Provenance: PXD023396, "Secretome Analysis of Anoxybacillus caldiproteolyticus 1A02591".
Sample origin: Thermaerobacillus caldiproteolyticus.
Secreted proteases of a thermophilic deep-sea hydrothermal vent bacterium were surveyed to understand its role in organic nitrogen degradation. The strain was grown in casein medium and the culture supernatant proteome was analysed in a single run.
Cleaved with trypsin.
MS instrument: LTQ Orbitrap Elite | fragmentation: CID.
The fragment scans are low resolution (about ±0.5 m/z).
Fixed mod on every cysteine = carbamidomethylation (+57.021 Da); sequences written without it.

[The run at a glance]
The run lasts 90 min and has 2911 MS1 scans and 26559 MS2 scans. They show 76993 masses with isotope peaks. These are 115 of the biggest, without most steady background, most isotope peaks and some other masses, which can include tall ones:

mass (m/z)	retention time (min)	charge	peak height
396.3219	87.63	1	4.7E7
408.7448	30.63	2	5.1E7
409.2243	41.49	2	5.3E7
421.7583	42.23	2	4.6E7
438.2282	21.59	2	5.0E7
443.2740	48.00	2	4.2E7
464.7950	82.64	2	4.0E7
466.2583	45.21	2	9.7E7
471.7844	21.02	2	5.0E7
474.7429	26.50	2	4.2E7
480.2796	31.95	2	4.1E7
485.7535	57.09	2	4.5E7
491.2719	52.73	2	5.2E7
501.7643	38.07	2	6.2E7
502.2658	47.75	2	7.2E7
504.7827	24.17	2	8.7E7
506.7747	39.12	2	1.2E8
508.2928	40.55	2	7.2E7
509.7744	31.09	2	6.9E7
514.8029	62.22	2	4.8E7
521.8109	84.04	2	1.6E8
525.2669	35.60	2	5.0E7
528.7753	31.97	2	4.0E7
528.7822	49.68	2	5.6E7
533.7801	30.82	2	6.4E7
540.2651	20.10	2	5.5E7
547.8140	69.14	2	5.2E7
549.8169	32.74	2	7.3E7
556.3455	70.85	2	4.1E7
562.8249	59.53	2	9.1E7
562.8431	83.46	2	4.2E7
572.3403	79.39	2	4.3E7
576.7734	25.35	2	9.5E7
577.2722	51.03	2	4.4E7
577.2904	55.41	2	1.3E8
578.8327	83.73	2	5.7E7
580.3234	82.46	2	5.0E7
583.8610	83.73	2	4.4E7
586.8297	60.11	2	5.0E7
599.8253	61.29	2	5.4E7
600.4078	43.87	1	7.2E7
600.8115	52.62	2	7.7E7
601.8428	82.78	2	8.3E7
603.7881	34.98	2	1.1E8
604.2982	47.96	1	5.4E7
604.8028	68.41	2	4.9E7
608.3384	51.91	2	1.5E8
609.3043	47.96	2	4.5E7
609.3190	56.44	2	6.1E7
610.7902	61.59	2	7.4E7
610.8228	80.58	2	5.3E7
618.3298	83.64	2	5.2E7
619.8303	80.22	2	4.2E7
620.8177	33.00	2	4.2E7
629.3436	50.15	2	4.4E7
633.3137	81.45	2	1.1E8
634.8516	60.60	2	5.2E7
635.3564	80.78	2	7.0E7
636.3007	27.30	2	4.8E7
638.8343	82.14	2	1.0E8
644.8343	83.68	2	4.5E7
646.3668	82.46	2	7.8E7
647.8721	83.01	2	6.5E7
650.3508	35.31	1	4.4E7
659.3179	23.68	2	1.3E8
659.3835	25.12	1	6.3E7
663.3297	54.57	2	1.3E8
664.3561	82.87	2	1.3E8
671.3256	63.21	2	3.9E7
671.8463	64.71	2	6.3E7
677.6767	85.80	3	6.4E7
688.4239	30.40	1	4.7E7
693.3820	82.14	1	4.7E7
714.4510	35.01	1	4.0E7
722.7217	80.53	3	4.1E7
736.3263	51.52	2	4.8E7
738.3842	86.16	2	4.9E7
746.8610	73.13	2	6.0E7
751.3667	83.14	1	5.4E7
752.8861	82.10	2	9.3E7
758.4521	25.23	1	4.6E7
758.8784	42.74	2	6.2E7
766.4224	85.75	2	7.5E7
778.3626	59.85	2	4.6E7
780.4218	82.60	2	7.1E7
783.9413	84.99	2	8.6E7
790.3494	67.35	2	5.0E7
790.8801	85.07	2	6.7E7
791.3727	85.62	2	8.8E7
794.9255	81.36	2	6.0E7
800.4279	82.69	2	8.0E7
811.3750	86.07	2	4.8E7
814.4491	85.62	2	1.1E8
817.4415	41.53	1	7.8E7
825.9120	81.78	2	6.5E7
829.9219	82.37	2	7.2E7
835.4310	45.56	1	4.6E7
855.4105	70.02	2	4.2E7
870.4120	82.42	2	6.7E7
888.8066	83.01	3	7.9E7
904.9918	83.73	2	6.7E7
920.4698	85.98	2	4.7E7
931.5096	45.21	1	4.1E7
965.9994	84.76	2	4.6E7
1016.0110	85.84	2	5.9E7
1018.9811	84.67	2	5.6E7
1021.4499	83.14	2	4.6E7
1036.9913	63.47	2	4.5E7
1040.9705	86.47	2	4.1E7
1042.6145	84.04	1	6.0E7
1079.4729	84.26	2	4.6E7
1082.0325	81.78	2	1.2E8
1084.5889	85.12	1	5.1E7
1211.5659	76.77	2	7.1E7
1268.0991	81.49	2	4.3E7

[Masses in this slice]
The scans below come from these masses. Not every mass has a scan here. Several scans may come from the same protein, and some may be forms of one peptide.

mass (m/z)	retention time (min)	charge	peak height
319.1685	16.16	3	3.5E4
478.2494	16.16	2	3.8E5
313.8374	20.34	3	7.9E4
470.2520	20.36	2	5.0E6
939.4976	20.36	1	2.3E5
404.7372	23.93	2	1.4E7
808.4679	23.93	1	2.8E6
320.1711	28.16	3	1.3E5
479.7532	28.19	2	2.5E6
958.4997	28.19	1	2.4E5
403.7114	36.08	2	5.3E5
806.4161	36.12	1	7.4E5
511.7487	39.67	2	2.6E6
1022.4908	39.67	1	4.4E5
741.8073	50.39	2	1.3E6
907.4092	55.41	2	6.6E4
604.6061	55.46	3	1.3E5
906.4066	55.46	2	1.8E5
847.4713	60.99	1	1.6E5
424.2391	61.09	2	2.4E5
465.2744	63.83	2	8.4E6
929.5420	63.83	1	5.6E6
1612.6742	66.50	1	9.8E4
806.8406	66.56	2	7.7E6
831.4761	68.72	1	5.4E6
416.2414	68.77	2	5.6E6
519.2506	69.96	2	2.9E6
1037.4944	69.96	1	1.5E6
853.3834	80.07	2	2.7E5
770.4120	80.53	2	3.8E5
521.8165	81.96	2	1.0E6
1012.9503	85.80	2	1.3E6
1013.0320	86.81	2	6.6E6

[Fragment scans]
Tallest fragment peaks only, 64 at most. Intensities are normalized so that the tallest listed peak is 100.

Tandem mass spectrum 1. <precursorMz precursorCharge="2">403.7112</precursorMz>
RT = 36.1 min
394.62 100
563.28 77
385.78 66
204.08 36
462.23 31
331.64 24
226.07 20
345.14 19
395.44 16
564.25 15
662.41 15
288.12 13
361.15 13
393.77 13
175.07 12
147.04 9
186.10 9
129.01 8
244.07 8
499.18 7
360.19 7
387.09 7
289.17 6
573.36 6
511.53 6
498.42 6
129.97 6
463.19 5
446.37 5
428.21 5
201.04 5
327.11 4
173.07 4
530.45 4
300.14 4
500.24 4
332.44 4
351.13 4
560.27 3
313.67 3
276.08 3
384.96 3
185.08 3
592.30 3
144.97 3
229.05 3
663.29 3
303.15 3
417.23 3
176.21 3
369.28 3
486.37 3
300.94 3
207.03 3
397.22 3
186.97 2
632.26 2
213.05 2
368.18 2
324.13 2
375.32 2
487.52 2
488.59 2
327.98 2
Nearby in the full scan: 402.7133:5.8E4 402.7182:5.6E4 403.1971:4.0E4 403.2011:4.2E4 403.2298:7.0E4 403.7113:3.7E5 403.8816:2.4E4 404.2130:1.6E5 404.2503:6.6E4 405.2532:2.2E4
Best hit: GSVTTWR
Probability correct: 99%
Fragment matches: 394.62 -> precursor-H2O++; 563.28 -> y4; 462.23 -> y3; 331.64 -> y5++; 226.07 -> b3-H2O; 345.14 -> b4; 564.25 -> y4 M+1; 662.41 -> y5; 361.15 -> y2; 175.07 -> y1; 244.07 -> b3; 463.19 -> y3 M+1; 428.21 -> b5-H2O; 327.11 -> b4-H2O; 144.97 -> b2; 663.29 -> y5 M+1; 632.26 -> b6

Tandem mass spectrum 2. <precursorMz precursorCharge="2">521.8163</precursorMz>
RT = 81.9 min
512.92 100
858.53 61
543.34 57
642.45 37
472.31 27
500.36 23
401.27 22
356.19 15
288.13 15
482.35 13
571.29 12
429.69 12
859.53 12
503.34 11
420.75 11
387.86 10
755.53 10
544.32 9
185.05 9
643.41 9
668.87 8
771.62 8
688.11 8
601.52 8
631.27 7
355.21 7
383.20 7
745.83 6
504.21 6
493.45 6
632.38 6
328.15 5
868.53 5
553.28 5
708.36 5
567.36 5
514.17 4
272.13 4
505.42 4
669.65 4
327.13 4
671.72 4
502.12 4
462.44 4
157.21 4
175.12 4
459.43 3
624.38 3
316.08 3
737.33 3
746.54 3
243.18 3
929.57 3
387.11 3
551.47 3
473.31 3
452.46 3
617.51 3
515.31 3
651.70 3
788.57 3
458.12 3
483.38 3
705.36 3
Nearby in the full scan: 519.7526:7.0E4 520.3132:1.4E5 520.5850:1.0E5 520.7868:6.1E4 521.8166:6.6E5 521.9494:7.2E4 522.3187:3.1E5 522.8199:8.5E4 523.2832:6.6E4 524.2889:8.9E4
Best hit: LASEVAAILR
Probability correct: 99%
Fragment matches: 512.92 -> precursor-H2O++; 858.53 -> y8; 543.34 -> y5; 642.45 -> y6; 472.31 -> y4; 500.36 -> b5; 401.27 -> b4 or y3; 288.13 -> y2; 482.35 -> b5-H2O; 571.29 -> b6; 429.69 -> y8++; 859.53 -> y8 M+1; 420.75 -> y8-H2O++; 755.53 -> b8; 544.32 -> y5 M+1; 185.05 -> b2; 643.41 -> y6 M+1; 771.62 -> y7; 868.53 -> b9; 553.28 -> b6-H2O; 272.13 -> b3; 175.12 -> y1; 624.38 -> b7-H2O; 929.57 -> y9; 473.31 -> y4 M+1; 483.38 -> b5-H2O M+1

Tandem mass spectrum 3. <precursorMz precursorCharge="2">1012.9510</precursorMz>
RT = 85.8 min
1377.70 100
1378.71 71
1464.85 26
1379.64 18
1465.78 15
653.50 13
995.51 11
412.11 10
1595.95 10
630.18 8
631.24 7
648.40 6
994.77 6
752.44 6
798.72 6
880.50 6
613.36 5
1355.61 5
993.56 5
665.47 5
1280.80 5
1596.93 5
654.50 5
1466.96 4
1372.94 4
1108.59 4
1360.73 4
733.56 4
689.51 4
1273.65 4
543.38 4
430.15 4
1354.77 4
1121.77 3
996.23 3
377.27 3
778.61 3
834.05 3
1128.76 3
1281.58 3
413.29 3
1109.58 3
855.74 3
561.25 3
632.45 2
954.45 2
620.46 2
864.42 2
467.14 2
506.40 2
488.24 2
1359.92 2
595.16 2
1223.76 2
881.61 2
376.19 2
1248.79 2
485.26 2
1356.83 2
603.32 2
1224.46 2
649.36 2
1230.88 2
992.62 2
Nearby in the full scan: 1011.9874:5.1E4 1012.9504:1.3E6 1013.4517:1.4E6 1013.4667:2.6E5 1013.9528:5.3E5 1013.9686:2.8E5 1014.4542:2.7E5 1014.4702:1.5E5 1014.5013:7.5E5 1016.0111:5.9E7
Best hit: EWNMSPGDDLQVFETEK
Probability correct: 99%
Fragment matches: 1377.70 -> y12; 1378.71 -> y12 M+1; 1464.85 -> y13; 1465.78 -> y13 M+1; 653.50 -> y5; 412.11 -> b3-H2O; 1595.95 -> y14; 630.18 -> b5-H2O; 648.40 -> b5; 752.44 -> y6; 798.72 -> y14++; 880.50 -> y7; 1355.61 -> b12-NH3; 993.56 -> y8; 1280.80 -> y11; 1596.93 -> y14 M+1; 654.50 -> y5 M+1; 1108.59 -> y9; 1360.73 -> y12-NH3; 689.51 -> y12++; 1273.65 -> b11; 543.38 -> b4-H2O; 430.15 -> b3; 1354.77 -> b12-H2O; 377.27 -> y3; 1109.58 -> y9 M+1; 855.74 -> y15++; 561.25 -> b4; 620.46 -> a5; 506.40 -> y4; 1359.92 -> y12-H2O; 881.61 -> y7 M+1; 649.36 -> b5 M+1

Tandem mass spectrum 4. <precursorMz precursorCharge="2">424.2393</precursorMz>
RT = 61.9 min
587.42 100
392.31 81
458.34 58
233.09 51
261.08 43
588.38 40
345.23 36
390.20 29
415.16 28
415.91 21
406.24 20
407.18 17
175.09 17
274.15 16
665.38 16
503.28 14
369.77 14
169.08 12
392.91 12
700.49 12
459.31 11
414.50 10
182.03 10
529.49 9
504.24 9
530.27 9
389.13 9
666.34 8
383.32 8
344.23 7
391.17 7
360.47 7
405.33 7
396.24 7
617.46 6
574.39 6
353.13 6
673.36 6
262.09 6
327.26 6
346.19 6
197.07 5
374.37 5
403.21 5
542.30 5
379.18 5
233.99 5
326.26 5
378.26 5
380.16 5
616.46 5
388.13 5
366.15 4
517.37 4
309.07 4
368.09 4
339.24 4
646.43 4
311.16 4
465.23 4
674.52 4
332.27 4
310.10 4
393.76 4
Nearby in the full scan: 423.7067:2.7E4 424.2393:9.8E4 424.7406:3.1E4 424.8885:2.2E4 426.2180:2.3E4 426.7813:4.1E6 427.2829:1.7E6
Best hit: M(+15.99)LELAVR
Probability correct: 99%
Fragment matches: 587.42 -> y5; 458.34 -> y4; 233.09 -> a2; 261.08 -> b2; 588.38 -> y5 M+1; 345.23 -> y3; 390.20 -> b3; 415.16 -> precursor-H2O++; 175.09 -> y1; 274.15 -> y2; 503.28 -> b4; 700.49 -> y6; 459.31 -> y4 M+1; 391.17 -> b3 M+1; 574.39 -> b5; 673.36 -> b6; 327.26 -> y3-H2O

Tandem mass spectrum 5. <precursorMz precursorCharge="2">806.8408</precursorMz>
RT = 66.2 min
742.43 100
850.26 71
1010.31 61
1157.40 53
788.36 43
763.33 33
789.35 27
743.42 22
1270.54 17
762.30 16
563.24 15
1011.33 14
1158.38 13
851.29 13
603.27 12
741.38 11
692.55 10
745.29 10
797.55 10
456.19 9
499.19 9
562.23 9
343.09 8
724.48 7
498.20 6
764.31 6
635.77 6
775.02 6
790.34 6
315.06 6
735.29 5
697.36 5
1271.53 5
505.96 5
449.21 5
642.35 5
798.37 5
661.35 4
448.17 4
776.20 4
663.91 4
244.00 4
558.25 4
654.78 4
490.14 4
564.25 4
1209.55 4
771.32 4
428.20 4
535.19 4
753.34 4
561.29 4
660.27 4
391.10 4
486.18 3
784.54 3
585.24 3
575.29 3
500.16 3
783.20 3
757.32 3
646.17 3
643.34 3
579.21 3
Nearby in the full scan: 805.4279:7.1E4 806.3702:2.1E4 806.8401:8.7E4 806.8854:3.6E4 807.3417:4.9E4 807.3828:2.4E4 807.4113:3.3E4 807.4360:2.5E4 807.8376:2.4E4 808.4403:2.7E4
Best hit: GADVIFCPSCTDDR
Probability correct: 99%
Fragment matches: 850.26 -> y7; 1010.31 -> y8; 1157.40 -> y9; 763.33 -> b7; 1270.54 -> y10; 1011.33 -> y8 M+1; 1158.38 -> y9 M+1; 851.29 -> y7 M+1; 603.27 -> b6; 745.29 -> b7-H2O; 797.55 -> precursor-H2O++; 456.19 -> b5; 343.09 -> b4; 764.31 -> b7 M+1; 635.77 -> y10++; 315.06 -> a4; 1271.53 -> y10 M+1; 244.00 -> b3; 428.20 -> a5; 753.34 -> y6; 585.24 -> b6-H2O; 575.29 -> a6; 579.21 -> y9++

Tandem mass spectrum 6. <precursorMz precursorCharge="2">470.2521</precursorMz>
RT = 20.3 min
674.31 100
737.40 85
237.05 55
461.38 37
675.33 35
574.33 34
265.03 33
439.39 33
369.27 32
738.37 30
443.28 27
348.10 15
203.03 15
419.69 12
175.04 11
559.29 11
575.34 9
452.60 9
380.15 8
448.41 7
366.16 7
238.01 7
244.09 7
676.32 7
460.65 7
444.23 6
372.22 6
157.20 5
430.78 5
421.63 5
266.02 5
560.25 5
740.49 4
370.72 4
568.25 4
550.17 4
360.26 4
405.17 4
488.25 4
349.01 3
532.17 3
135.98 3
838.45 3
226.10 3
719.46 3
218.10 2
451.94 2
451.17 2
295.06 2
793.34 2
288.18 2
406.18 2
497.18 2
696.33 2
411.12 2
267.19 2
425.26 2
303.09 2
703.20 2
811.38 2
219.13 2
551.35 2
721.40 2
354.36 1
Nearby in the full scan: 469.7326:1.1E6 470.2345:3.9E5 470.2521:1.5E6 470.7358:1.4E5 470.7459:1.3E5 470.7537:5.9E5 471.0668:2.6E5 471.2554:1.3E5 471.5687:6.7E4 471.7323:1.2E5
Best hit: TTYMAKPK
Probability correct: 99%
Fragment matches: 737.40 -> y6; 461.38 -> precursor-H2O++; 574.33 -> y5; 369.27 -> y6++; 738.37 -> y6 M+1; 443.28 -> y4; 348.10 -> b3-H2O; 203.03 -> b2; 419.69 -> y7++; 175.04 -> a2; 575.34 -> y5 M+1; 366.16 -> b3; 244.09 -> y2; 444.23 -> y4 M+1; 372.22 -> y3; 568.25 -> b5; 550.17 -> b5-H2O; 135.98 -> immonium Y; 838.45 -> y7; 226.10 -> y2-H2O; 793.34 -> b7; 497.18 -> b4; 696.33 -> b6; 551.35 -> b5-H2O M+1

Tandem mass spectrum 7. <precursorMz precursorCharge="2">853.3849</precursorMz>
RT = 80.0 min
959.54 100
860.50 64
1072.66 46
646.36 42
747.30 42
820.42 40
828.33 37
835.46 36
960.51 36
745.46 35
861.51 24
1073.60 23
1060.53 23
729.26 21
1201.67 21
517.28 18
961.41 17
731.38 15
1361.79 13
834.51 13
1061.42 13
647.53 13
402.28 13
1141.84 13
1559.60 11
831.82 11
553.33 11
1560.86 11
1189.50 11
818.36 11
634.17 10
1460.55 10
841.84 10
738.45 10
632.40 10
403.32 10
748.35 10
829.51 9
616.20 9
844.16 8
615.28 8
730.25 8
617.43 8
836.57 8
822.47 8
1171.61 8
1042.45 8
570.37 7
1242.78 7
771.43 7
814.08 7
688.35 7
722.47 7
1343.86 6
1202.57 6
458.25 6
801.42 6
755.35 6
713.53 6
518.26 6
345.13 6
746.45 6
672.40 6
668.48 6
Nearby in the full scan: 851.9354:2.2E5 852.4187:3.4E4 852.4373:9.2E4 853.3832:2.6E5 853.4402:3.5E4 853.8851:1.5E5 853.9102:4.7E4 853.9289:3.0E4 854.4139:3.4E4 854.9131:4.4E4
Best hit: DGGDCELVDVEDGVVK
Probability correct: 99%
Fragment matches: 959.54 -> y9; 860.50 -> y8; 1072.66 -> y10; 646.36 -> y6; 747.30 -> b7; 828.33 -> b8-H2O; 960.51 -> y9 M+1; 745.46 -> y7; 861.51 -> y8 M+1; 1073.60 -> y10 M+1; 1060.53 -> b10; 729.26 -> b7-H2O; 1201.67 -> y11; 517.28 -> y5; 961.41 -> b9; 1361.79 -> y12; 1061.42 -> b10 M+1; 647.53 -> y6 M+1; 402.28 -> y4; 1559.60 -> b15; 1189.50 -> b11; 818.36 -> a8; 634.17 -> b6; 1460.55 -> b14; 748.35 -> b7 M+1; 829.51 -> b8-H2O M+1; 616.20 -> b6-H2O; 730.25 -> b7-H2O M+1; 1171.61 -> b11-H2O; 1042.45 -> b10-H2O; 1202.57 -> y11 M+1; 518.26 -> y5 M+1; 345.13 -> b4; 746.45 -> y7 M+1; 672.40 -> y12-H2O++

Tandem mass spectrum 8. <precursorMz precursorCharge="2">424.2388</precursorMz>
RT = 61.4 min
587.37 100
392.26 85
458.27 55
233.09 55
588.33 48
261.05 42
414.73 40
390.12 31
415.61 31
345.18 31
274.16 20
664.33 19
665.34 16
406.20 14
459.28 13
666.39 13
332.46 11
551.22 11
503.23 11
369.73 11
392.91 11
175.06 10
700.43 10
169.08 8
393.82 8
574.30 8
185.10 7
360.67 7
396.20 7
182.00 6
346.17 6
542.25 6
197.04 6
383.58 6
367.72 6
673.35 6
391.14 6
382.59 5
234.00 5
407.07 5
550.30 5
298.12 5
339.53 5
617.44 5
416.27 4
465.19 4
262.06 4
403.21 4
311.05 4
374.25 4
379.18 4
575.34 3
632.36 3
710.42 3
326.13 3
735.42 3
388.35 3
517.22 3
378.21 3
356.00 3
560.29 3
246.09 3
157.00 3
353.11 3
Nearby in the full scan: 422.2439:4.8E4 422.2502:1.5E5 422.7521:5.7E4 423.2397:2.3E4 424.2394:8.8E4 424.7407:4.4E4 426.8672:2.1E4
Same precursor as scan 4. Recurring here: scan 4's b5, b6, y1, y2, y3, y4, y5 and y6.
Best hit: M(+15.99)LELAVR
Probability correct: 99%
Fragment matches: 587.37 -> y5; 458.27 -> y4; 233.09 -> a2; 588.33 -> y5 M+1; 261.05 -> b2; 414.73 -> precursor-H2O++; 390.12 -> b3; 345.18 -> y3; 274.16 -> y2; 459.28 -> y4 M+1; 503.23 -> b4; 175.06 -> y1; 700.43 -> y6; 574.30 -> b5; 673.35 -> b6; 391.14 -> b3 M+1; 575.34 -> b5 M+1

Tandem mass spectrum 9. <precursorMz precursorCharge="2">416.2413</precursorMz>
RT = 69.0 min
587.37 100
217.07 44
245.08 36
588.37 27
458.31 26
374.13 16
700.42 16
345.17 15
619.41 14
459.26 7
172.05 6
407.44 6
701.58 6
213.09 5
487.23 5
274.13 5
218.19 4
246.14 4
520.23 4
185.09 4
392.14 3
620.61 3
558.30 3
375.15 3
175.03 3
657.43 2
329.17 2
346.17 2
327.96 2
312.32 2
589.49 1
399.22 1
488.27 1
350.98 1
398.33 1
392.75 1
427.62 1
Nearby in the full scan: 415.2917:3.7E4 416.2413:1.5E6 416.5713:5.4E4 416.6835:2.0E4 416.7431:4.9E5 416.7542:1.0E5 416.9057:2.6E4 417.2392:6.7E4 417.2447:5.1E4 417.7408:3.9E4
Relative to scan 8, this peptide measures about 16.00 Da lighter. The peaks in common include scan 8's y1, y2, y3, y4, y5 and y6. Moved by the same mass: that scan's b2 to 245.08, b3 to 374.13, b4 to 487.23, b5 to 558.30, b6 to 657.43.
Best hit: MLELAVR
Probability correct: 99%
Fragment matches: 587.37 -> y5; 217.07 -> a2; 245.08 -> b2; 588.37 -> y5 M+1; 458.31 -> y4; 374.13 -> b3; 700.42 -> y6; 345.17 -> y3; 701.58 -> y6 M+1; 487.23 -> b4; 274.13 -> y2; 558.30 -> b5; 375.15 -> b3 M+1; 175.03 -> y1; 657.43 -> b6; 488.27 -> b4 M+1

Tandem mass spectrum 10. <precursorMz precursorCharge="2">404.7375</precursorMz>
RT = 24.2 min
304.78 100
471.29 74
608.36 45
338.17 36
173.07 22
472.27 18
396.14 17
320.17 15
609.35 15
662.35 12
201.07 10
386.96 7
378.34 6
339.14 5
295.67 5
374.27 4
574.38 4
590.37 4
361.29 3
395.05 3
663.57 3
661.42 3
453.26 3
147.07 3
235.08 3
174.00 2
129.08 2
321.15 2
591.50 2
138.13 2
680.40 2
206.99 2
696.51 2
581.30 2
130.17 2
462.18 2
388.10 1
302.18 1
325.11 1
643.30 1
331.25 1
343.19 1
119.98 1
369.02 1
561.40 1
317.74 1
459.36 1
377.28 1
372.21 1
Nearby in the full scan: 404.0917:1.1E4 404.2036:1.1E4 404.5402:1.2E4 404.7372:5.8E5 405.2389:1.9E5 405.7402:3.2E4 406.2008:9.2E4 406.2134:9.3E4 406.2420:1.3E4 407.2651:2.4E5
Best hit: SLHPGGLK
Probability correct: 99%
Fragment matches: 304.78 -> y6++; 471.29 -> y5; 608.36 -> y6; 338.17 -> b3; 173.07 -> a2; 472.27 -> y5 M+1; 320.17 -> b3-H2O; 609.35 -> y6 M+1; 662.35 -> b7; 201.07 -> b2; 374.27 -> y4; 590.37 -> y6-H2O; 361.29 -> y7++; 453.26 -> y5-H2O; 147.07 -> y1; 129.08 -> y1-H2O

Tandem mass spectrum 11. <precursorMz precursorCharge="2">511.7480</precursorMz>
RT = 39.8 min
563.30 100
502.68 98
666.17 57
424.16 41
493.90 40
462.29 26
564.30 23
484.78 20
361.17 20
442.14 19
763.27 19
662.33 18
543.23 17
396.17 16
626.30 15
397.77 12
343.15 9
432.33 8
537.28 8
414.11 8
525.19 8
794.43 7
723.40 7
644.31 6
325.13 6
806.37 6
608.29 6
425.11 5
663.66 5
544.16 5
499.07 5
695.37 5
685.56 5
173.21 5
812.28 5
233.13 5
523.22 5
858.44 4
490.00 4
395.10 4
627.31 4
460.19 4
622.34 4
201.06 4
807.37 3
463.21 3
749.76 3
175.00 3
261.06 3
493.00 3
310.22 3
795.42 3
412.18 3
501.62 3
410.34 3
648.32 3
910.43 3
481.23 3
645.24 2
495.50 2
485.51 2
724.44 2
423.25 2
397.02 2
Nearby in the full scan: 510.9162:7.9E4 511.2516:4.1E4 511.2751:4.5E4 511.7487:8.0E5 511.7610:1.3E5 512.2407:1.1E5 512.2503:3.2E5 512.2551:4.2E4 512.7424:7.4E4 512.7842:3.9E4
Against scan 1, the neutral mass is about 216.07 Da heavier. Recurring here: that scan's y3 and y4. Moved by the same mass: that scan's b3 to 460.19 (b5 here).
Best hit: ESGSVTTWR
Probability correct: 99%
Fragment matches: 563.30 -> y4; 502.68 -> precursor-H2O++; 462.29 -> y3; 564.30 -> y4 M+1; 361.17 -> y2 or b4; 442.14 -> b5-H2O; 662.33 -> y5 or b7; 543.23 -> b6-H2O; 343.15 -> b4-H2O; 806.37 -> y7; 544.16 -> b6-H2O M+1; 460.19 -> b5; 807.37 -> y7 M+1; 463.21 -> y3 M+1

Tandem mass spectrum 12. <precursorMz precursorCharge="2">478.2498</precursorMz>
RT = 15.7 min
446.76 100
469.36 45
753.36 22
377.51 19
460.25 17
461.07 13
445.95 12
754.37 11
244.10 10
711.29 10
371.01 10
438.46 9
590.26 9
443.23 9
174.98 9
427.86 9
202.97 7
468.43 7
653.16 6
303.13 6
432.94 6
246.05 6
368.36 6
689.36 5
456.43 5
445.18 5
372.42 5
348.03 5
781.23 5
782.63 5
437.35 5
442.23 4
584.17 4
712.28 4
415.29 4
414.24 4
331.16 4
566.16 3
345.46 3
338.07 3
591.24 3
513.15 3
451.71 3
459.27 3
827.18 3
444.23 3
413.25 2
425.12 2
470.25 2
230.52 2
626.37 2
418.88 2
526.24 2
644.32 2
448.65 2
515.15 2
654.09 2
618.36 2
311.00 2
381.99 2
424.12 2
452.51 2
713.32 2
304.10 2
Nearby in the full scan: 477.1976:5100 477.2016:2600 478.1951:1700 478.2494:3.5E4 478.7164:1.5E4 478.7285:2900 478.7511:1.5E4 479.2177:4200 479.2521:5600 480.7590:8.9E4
Compared with scan 6, this peptide measures about 16.00 Da heavier. Shared peaks include that scan's b2, y2 and y4. Shifted by that mass: that scan's b4 to 513.15, b5 to 584.17, b6 to 712.28, y5 to 590.26, y6 to 753.36.
Best hit: TTYM(+15.99)AKPK
Probability correct: 99%
Fragment matches: 469.36 -> precursor-H2O++; 753.36 -> y6; 754.37 -> y6 M+1; 244.10 -> y2; 590.26 -> y5; 443.23 -> y4; 174.98 -> a2; 427.86 -> y7++; 202.97 -> b2; 348.03 -> b3-H2O; 584.17 -> b5; 712.28 -> b6; 566.16 -> b5-H2O; 338.07 -> a3; 591.24 -> y5 M+1; 513.15 -> b4; 444.23 -> y4 M+1; 713.32 -> b6 M+1

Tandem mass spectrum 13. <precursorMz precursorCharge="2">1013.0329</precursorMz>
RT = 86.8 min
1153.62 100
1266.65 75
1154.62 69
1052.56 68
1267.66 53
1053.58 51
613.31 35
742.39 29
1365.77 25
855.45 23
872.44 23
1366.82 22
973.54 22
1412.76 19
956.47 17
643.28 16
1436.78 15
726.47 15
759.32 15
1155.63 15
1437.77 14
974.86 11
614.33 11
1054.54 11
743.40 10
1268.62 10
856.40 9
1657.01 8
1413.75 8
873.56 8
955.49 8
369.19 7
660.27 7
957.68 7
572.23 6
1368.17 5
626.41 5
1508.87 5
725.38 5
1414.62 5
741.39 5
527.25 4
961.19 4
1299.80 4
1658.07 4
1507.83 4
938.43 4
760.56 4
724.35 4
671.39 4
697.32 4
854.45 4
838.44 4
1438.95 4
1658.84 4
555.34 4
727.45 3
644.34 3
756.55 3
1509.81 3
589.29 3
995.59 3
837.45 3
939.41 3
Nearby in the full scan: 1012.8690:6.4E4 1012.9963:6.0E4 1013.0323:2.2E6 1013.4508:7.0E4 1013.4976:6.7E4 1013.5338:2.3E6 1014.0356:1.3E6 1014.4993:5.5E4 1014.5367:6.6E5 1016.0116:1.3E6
Best hit: ANFGQAAVITPNDIPFPPR
Probability correct: 99%
Fragment matches: 1153.62 -> y10; 1266.65 -> y11; 1154.62 -> y10 M+1; 1052.56 -> y9; 1267.66 -> y11 M+1; 1053.58 -> y9 M+1; 613.31 -> y5; 742.39 -> b8-NH3; 1365.77 -> y12; 855.45 -> b9-NH3; 872.44 -> b9; 1366.82 -> y12 M+1; 973.54 -> b10; 1412.76 -> b14; 956.47 -> b10-NH3; 643.28 -> b7-NH3; 1436.78 -> y13; 726.47 -> y6; 759.32 -> b8; 1437.77 -> y13 M+1; 614.33 -> y5 M+1; 743.40 -> b8-NH3 M+1; 856.40 -> b9-NH3 M+1; 1657.01 -> b16; 1413.75 -> b14 M+1; 873.56 -> b9 M+1; 369.19 -> y3; 660.27 -> b7; 572.23 -> b6-NH3; 741.39 -> b8-H2O; 1299.80 -> b13; 1658.07 -> b16 M+1; 1507.83 -> y14; 938.43 -> y8-NH3; 854.45 -> b9-H2O; 727.45 -> y6 M+1; 644.34 -> b7-NH3 M+1; 1509.81 -> b15; 589.29 -> b6; 939.41 -> y8-NH3 M+1

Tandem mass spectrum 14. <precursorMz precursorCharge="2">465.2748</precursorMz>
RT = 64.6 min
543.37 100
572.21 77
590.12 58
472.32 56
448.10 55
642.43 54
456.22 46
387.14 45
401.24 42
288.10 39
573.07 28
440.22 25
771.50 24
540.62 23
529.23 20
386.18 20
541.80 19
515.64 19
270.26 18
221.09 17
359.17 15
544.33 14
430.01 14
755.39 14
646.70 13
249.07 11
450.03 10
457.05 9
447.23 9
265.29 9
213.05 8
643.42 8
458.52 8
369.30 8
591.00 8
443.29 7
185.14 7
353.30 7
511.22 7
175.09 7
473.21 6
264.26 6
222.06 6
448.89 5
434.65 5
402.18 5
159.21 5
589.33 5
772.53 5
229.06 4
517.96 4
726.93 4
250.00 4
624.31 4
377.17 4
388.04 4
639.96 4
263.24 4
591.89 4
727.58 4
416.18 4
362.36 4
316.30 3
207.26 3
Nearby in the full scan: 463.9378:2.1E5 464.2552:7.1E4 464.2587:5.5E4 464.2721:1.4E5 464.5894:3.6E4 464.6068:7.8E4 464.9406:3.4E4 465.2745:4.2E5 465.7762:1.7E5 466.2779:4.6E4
Relative to scan 2, this peptide measures about 113.08 Da lighter. Recurring here: scan 2's y1, y4, y5, y6, y7 and y8++. Shifted by that mass: that scan's b3 to 159.21 (b2 here), b5 to 387.14 (b4 here), b9 to 755.39 (b8 here).
Best hit: ASEVAAILR
Probability correct: 99%
Fragment matches: 543.37 -> y5; 472.32 -> y4; 642.43 -> y6; 456.22 -> precursor-H2O++; 387.14 -> b4; 401.24 -> y3; 288.10 -> b3 or y2; 440.22 -> b5-H2O; 771.50 -> y7; 529.23 -> b6; 386.18 -> y7++; 359.17 -> a4; 544.33 -> y5 M+1; 430.01 -> y8++; 755.39 -> b8; 643.42 -> y6 M+1; 511.22 -> b6-H2O; 175.09 -> y1; 473.21 -> y4 M+1; 402.18 -> y3 M+1; 159.21 -> b2; 772.53 -> y7 M+1; 624.31 -> b7-H2O; 388.04 -> b4 M+1

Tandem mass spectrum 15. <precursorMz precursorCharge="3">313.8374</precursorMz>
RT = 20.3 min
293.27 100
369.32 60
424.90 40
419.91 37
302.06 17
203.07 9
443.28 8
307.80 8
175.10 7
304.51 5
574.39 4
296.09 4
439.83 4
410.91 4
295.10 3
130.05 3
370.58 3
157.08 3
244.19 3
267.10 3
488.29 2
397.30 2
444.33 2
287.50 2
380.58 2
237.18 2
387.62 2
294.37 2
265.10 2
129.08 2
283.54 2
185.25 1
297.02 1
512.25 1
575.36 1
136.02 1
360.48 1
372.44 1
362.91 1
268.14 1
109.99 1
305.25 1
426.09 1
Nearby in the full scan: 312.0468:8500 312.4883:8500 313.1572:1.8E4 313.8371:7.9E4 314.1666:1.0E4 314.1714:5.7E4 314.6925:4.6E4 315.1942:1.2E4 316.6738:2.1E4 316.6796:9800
The same neutral mass as scan 6, at another charge and at about the same time. Shared peaks include scan 6's b2, y2, y4, y5, y6++ and y7++.
Best hit: TTYMAKPK
Probability correct: 99%
Fragment matches: 369.32 -> y6++; 419.91 -> y7++; 203.07 -> b2; 443.28 -> y4; 175.10 -> a2; 574.39 -> y5; 130.05 -> y1-NH3; 244.19 -> y2; 397.30 -> b7++; 444.33 -> y4 M+1; 575.36 -> y5 M+1

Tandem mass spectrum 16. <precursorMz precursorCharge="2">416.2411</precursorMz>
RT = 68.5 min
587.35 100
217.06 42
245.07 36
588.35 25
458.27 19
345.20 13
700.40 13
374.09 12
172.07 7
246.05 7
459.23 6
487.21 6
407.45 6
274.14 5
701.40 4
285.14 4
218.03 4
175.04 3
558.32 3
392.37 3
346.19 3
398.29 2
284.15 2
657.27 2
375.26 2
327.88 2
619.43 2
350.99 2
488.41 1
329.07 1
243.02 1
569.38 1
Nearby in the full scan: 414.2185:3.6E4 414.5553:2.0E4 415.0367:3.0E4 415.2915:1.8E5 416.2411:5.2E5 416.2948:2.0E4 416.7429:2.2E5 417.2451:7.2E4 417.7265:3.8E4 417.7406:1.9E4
The same precursor as scan 9. Recurring here: that scan's b5, b6, y1, y2, y3, y4, y5 and y6.
Best hit: MLELAVR
Probability correct: 99%
Fragment matches: 587.35 -> y5; 217.06 -> a2; 245.07 -> b2; 588.35 -> y5 M+1; 458.27 -> y4; 345.20 -> y3; 700.40 -> y6; 374.09 -> b3; 487.21 -> b4; 274.14 -> y2; 701.40 -> y6 M+1; 285.14 -> y5-H2O++; 175.04 -> y1; 558.32 -> b5; 657.27 -> b6; 375.26 -> b3 M+1

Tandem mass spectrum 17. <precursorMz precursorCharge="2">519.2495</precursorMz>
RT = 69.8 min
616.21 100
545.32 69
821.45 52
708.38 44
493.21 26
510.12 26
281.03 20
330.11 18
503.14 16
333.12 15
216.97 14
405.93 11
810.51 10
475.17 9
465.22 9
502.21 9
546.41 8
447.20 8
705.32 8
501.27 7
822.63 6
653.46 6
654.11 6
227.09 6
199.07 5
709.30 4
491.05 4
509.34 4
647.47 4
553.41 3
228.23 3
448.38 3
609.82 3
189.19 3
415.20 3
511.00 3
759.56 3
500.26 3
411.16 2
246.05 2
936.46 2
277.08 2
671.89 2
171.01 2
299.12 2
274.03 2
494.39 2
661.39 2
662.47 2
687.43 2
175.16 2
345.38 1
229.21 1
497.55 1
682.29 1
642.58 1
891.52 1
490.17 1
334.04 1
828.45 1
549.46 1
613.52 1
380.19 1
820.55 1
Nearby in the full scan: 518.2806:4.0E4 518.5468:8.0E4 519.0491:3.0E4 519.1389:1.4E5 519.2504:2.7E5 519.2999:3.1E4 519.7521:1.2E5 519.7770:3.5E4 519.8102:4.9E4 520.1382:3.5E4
Best hit: TDLYPDWK
Probability correct: 99%
Fragment matches: 545.32 -> y4; 821.45 -> y6; 708.38 -> y5; 493.21 -> b4; 510.12 -> precursor-H2O++; 330.11 -> b3; 333.12 -> y2; 216.97 -> b2; 475.17 -> b4-H2O; 465.22 -> a4; 546.41 -> y4 M+1; 705.32 -> b6; 822.63 -> y6 M+1; 199.07 -> b2-H2O; 709.30 -> y5 M+1; 189.19 -> a2; 411.16 -> y6++; 936.46 -> y7; 494.39 -> b4 M+1

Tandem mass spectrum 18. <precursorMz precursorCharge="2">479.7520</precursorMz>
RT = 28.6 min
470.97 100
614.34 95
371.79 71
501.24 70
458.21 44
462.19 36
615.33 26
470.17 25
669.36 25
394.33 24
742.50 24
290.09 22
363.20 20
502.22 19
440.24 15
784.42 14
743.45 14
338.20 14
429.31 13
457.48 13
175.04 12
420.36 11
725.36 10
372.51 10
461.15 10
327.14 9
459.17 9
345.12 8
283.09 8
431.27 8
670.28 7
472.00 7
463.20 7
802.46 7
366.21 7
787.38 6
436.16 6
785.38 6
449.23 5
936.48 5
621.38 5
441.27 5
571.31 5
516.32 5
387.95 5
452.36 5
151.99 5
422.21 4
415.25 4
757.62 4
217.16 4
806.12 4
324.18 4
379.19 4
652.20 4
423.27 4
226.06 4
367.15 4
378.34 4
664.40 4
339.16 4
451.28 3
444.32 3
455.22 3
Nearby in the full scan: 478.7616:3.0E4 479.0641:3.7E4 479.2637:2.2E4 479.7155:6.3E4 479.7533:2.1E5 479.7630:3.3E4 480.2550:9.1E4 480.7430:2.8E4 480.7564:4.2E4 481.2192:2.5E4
Best hit: TDKLYYR
Probability correct: 99%
Fragment matches: 470.97 -> precursor-H2O++; 614.34 -> y4; 371.79 -> y5++; 501.24 -> y3; 458.21 -> b4; 615.33 -> y4 M+1; 742.50 -> y5; 502.22 -> y3 M+1; 440.24 -> b4-H2O; 784.42 -> b6; 743.45 -> y5 M+1; 338.20 -> y2; 429.31 -> y6++; 175.04 -> y1; 420.36 -> y6-H2O++; 725.36 -> y5-NH3; 327.14 -> b3-H2O; 459.17 -> b4 M+1; 345.12 -> b3; 785.38 -> b6 M+1; 621.38 -> b5; 217.16 -> b2

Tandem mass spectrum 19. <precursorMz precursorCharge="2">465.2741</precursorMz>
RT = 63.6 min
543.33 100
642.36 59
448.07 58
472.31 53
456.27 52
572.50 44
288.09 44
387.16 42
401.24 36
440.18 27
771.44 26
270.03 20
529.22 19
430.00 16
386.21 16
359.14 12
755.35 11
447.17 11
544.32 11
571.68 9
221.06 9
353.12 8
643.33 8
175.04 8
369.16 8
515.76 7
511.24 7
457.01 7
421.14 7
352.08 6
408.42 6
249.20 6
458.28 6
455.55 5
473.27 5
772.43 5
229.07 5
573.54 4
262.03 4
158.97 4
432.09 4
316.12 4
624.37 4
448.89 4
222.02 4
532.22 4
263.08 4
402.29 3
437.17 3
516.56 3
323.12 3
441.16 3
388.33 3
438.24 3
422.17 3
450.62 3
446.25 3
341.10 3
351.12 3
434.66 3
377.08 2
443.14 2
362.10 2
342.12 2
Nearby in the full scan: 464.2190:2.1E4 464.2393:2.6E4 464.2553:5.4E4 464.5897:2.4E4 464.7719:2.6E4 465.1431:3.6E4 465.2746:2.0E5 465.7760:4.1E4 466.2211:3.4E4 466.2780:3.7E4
The same precursor as scan 14. The peaks in common include that scan's y1, y3, y4, y5, y6, y7, y7++ and y8++.
Best hit: ASEVAAILR
Probability correct: 99%
Fragment matches: 543.33 -> y5; 642.36 -> y6; 472.31 -> y4; 456.27 -> precursor-H2O++; 288.09 -> b3 or y2; 387.16 -> b4; 401.24 -> y3; 440.18 -> b5-H2O; 771.44 -> y7; 270.03 -> b3-H2O; 529.22 -> b6; 430.00 -> y8++; 386.21 -> y7++; 359.14 -> a4; 755.35 -> b8; 544.32 -> y5 M+1; 643.33 -> y6 M+1; 175.04 -> y1; 369.16 -> b4-H2O; 511.24 -> b6-H2O; 458.28 -> b5; 473.27 -> y4 M+1; 772.43 -> y7 M+1; 158.97 -> b2; 402.29 -> y3 M+1; 441.16 -> b5-H2O M+1; 388.33 -> b4 M+1

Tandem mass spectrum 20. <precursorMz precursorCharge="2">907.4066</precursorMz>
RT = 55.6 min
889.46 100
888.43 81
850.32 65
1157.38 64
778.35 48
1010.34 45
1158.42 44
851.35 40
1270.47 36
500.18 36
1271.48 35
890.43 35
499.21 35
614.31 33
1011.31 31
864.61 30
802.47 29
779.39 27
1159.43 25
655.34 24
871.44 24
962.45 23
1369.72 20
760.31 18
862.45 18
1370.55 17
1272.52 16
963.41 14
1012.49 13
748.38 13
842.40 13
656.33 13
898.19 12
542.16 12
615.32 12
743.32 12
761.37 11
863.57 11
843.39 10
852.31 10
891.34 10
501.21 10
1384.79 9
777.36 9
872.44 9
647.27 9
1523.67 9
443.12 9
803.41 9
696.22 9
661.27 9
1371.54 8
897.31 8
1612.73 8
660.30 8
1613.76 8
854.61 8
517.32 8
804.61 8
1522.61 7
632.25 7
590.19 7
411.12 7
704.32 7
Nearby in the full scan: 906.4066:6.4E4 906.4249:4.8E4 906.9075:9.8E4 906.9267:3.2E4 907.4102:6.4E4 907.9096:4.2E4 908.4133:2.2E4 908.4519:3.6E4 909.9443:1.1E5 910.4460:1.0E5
Best hit: AKGADVIFCPSCTDDR with an M+2 precursor
Probability correct: 99%
Fragment matches: 850.32 -> y7; 1157.38 -> y9; 778.35 -> y13++; 1010.34 -> y8; 1158.42 -> y9 M+1; 851.35 -> y7 M+1; 1270.47 -> y10; 1271.48 -> y10 M+1; 1011.31 -> y8 M+1; 802.47 -> b8; 655.34 -> b7; 962.45 -> b9; 963.41 -> b9 M+1; 656.33 -> b7 M+1; 542.16 -> b6; 443.12 -> b5; 803.41 -> b8 M+1; 897.31 -> precursor-H2O++; 1612.73 -> y14; 1613.76 -> y14 M+1; 1522.61 -> b14; 704.32 -> b13++

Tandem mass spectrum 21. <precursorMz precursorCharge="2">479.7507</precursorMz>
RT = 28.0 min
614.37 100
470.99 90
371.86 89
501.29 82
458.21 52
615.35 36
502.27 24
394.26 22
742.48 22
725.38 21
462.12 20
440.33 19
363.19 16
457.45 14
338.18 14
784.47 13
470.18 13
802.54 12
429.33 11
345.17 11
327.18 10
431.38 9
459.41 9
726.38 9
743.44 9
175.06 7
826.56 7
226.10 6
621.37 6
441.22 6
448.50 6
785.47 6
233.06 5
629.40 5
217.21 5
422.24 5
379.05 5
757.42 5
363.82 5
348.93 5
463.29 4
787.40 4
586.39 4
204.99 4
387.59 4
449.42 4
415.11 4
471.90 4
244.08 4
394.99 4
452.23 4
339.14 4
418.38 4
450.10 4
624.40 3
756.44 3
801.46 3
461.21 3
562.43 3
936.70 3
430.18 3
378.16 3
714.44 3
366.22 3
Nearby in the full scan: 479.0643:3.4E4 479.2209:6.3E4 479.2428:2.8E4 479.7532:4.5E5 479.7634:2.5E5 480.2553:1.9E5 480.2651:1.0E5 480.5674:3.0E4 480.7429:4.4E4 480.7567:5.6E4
Same precursor as scan 18. The peaks in common include scan 18's b6, y1, y2, y3, y4, y5, y5++ and y6++.
Best hit: TDKLYYR
Probability correct: 90%
Fragment matches: 614.37 -> y4; 470.99 -> precursor-H2O++; 371.86 -> y5++; 501.29 -> y3; 458.21 -> b4; 615.35 -> y4 M+1; 502.27 -> y3 M+1; 742.48 -> y5; 725.38 -> y5-NH3; 440.33 -> b4-H2O; 338.18 -> y2; 784.47 -> b6; 429.33 -> y6++; 345.17 -> b3; 327.18 -> b3-H2O; 459.41 -> b4 M+1; 726.38 -> y5-NH3 M+1; 743.44 -> y5 M+1; 175.06 -> y1; 621.37 -> b5; 785.47 -> b6 M+1; 217.21 -> b2; 756.44 -> a6

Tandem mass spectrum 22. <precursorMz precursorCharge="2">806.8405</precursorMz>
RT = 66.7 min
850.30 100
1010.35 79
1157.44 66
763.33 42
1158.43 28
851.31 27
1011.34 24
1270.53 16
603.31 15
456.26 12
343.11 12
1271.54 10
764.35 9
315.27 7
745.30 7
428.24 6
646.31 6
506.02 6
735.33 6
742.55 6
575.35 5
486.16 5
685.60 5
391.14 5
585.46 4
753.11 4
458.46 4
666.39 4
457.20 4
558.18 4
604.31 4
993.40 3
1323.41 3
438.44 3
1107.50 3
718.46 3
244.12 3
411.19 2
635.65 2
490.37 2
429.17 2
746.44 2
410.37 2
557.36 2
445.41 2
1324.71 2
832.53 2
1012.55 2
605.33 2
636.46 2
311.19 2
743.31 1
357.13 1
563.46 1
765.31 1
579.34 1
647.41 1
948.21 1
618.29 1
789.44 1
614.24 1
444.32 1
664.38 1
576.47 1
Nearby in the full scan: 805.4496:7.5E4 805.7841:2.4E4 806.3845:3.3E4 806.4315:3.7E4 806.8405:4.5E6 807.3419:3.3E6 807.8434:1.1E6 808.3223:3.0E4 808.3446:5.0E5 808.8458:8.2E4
The same precursor as scan 5. The peaks in common include scan 5's b4, b5, b6, b7, y7, y8, y9 and y10.
Best hit: GADVIFCPSCTDDR
Probability correct: 99%
Fragment matches: 850.30 -> y7; 1010.35 -> y8; 1157.44 -> y9; 763.33 -> b7; 1158.43 -> y9 M+1; 851.31 -> y7 M+1; 1011.34 -> y8 M+1; 1270.53 -> y10; 603.31 -> b6; 456.26 -> b5; 343.11 -> b4; 1271.54 -> y10 M+1; 764.35 -> b7 M+1; 315.27 -> a4; 745.30 -> b7-H2O; 428.24 -> a5; 575.35 -> a6; 666.39 -> y5; 457.20 -> b5 M+1; 604.31 -> b6 M+1; 993.40 -> y8-NH3; 1323.41 -> b12; 1107.50 -> b10; 244.12 -> b3; 746.44 -> b7-H2O M+1

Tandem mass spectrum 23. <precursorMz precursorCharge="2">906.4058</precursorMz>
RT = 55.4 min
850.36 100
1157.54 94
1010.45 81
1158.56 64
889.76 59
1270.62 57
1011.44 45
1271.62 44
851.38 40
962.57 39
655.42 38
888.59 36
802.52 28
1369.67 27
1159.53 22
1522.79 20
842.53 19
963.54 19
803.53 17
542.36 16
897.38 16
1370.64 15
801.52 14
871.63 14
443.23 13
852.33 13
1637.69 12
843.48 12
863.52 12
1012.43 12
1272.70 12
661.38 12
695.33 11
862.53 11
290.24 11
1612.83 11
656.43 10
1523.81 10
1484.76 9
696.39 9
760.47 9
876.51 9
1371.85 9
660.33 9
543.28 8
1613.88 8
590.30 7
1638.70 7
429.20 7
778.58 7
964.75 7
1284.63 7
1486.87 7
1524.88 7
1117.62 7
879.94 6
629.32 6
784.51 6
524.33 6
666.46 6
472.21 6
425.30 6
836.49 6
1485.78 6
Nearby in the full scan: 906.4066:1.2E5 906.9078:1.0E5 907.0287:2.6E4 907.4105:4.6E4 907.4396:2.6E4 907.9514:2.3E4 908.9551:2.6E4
Compared with scan 5, this peptide measures about 199.13 Da heavier. Shared peaks include that scan's y7, y8, y9 and y10. Shifted by that mass: that scan's b3 to 443.23 (b5 here), b4 to 542.36 (b6 here), b5 to 655.42 (b7 here), b6 to 802.52 (b8 here), b7 to 962.57 (b9 here).
Best hit: AKGADVIFCPSCTDDR
Probability correct: 99%
Fragment matches: 850.36 -> y7; 1157.54 -> y9; 1010.45 -> y8; 1158.56 -> y9 M+1; 1270.62 -> y10; 1011.44 -> y8 M+1; 1271.62 -> y10 M+1; 851.38 -> y7 M+1; 962.57 -> b9; 655.42 -> b7; 802.52 -> b8; 1369.67 -> y11; 1522.79 -> b14; 963.54 -> b9 M+1; 803.53 -> b8 M+1; 542.36 -> b6; 897.38 -> precursor-H2O++; 1370.64 -> y11 M+1; 443.23 -> b5; 1637.69 -> b15; 290.24 -> y2; 1612.83 -> y14; 656.43 -> b7 M+1; 1523.81 -> b14 M+1; 1484.76 -> y12; 1613.88 -> y14 M+1; 1638.70 -> b15 M+1; 778.58 -> y13++; 784.51 -> b8-H2O; 524.33 -> b6-H2O; 666.46 -> y5; 425.30 -> b5-H2O; 1485.78 -> y12 M+1

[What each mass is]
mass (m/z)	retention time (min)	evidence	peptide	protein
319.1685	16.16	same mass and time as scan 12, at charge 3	TTYM(+15.99)AKPK	rplM
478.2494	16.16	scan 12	TTYM(+15.99)AKPK	rplM
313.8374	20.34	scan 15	TTYMAKPK	rplM
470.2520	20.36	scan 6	TTYMAKPK	rplM
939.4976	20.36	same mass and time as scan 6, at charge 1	TTYMAKPK	rplM
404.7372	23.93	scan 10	SLHPGGLK	rplM
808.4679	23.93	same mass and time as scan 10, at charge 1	SLHPGGLK	rplM
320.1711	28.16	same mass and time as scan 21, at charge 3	TDKLYYR	rplM
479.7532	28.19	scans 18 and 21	TDKLYYR	rplM
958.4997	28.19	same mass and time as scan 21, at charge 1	TDKLYYR	rplM
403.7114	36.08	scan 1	GSVTTWR	Putative amidohydrolase (A0A7V9Z6C6)
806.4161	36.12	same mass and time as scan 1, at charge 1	GSVTTWR	Putative amidohydrolase (A0A7V9Z6C6)
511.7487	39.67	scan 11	ESGSVTTWR	Putative amidohydrolase (A0A7V9Z6C6)
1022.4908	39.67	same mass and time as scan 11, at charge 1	ESGSVTTWR	Putative amidohydrolase (A0A7V9Z6C6)
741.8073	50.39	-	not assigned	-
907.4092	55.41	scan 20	AKGADVIFCPSCTDDR with an M+2 precursor	Putative amidohydrolase (A0A7V9Z6C6)
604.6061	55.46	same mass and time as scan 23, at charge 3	AKGADVIFCPSCTDDR	Putative amidohydrolase (A0A7V9Z6C6)
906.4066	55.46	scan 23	AKGADVIFCPSCTDDR	Putative amidohydrolase (A0A7V9Z6C6)
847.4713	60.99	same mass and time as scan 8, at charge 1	M(+15.99)LELAVR	rplM
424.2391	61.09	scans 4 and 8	M(+15.99)LELAVR	rplM
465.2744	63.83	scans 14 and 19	ASEVAAILR	rplM
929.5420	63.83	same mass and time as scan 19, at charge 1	ASEVAAILR	rplM
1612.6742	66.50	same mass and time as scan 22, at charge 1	GADVIFCPSCTDDR	Putative amidohydrolase (A0A7V9Z6C6)
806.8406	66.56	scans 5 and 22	GADVIFCPSCTDDR	Putative amidohydrolase (A0A7V9Z6C6)
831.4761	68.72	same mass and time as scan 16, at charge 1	MLELAVR	rplM
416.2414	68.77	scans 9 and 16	MLELAVR	rplM
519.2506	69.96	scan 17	TDLYPDWK	Putative amidohydrolase (A0A7V9Z6C6)
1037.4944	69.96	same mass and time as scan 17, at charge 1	TDLYPDWK	Putative amidohydrolase (A0A7V9Z6C6)
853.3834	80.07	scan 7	DGGDCELVDVEDGVVK	Fe-S cluster biogenesis protein NfuA (A0A7V9Z7S3)
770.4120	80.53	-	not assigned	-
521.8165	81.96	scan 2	LASEVAAILR	rplM
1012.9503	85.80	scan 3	EWNMSPGDDLQVFETEK	Putative amidohydrolase (A0A7V9Z6C6)
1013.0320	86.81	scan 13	ANFGQAAVITPNDIPFPPR	Putative amidohydrolase (A0A7V9Z6C6)

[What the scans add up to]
- Scans 1, 3, 5, 11, 13, 17, 20, 22 and 23: 7 peptides of Putative amidohydrolase (HNR31_001649, A0A7V9Z6C6, Thermaerobacillus caldiproteolyticus). These scans cover residues 129-145, 167-182, 220-238, 266-274 and 278-285 of its 285 residues.
- Scans 2, 4, 6, 8, 9, 10, 12, 14, 15, 16, 18, 19 and 21: 6 peptides of Large ribosomal subunit protein uL13 (rplM, A0A7V9ZAG4, Thermaerobacillus caldiproteolyticus). These scans cover residues 3-10, 29-38, 71-77, 79-86 and 101-107 of its 145 residues.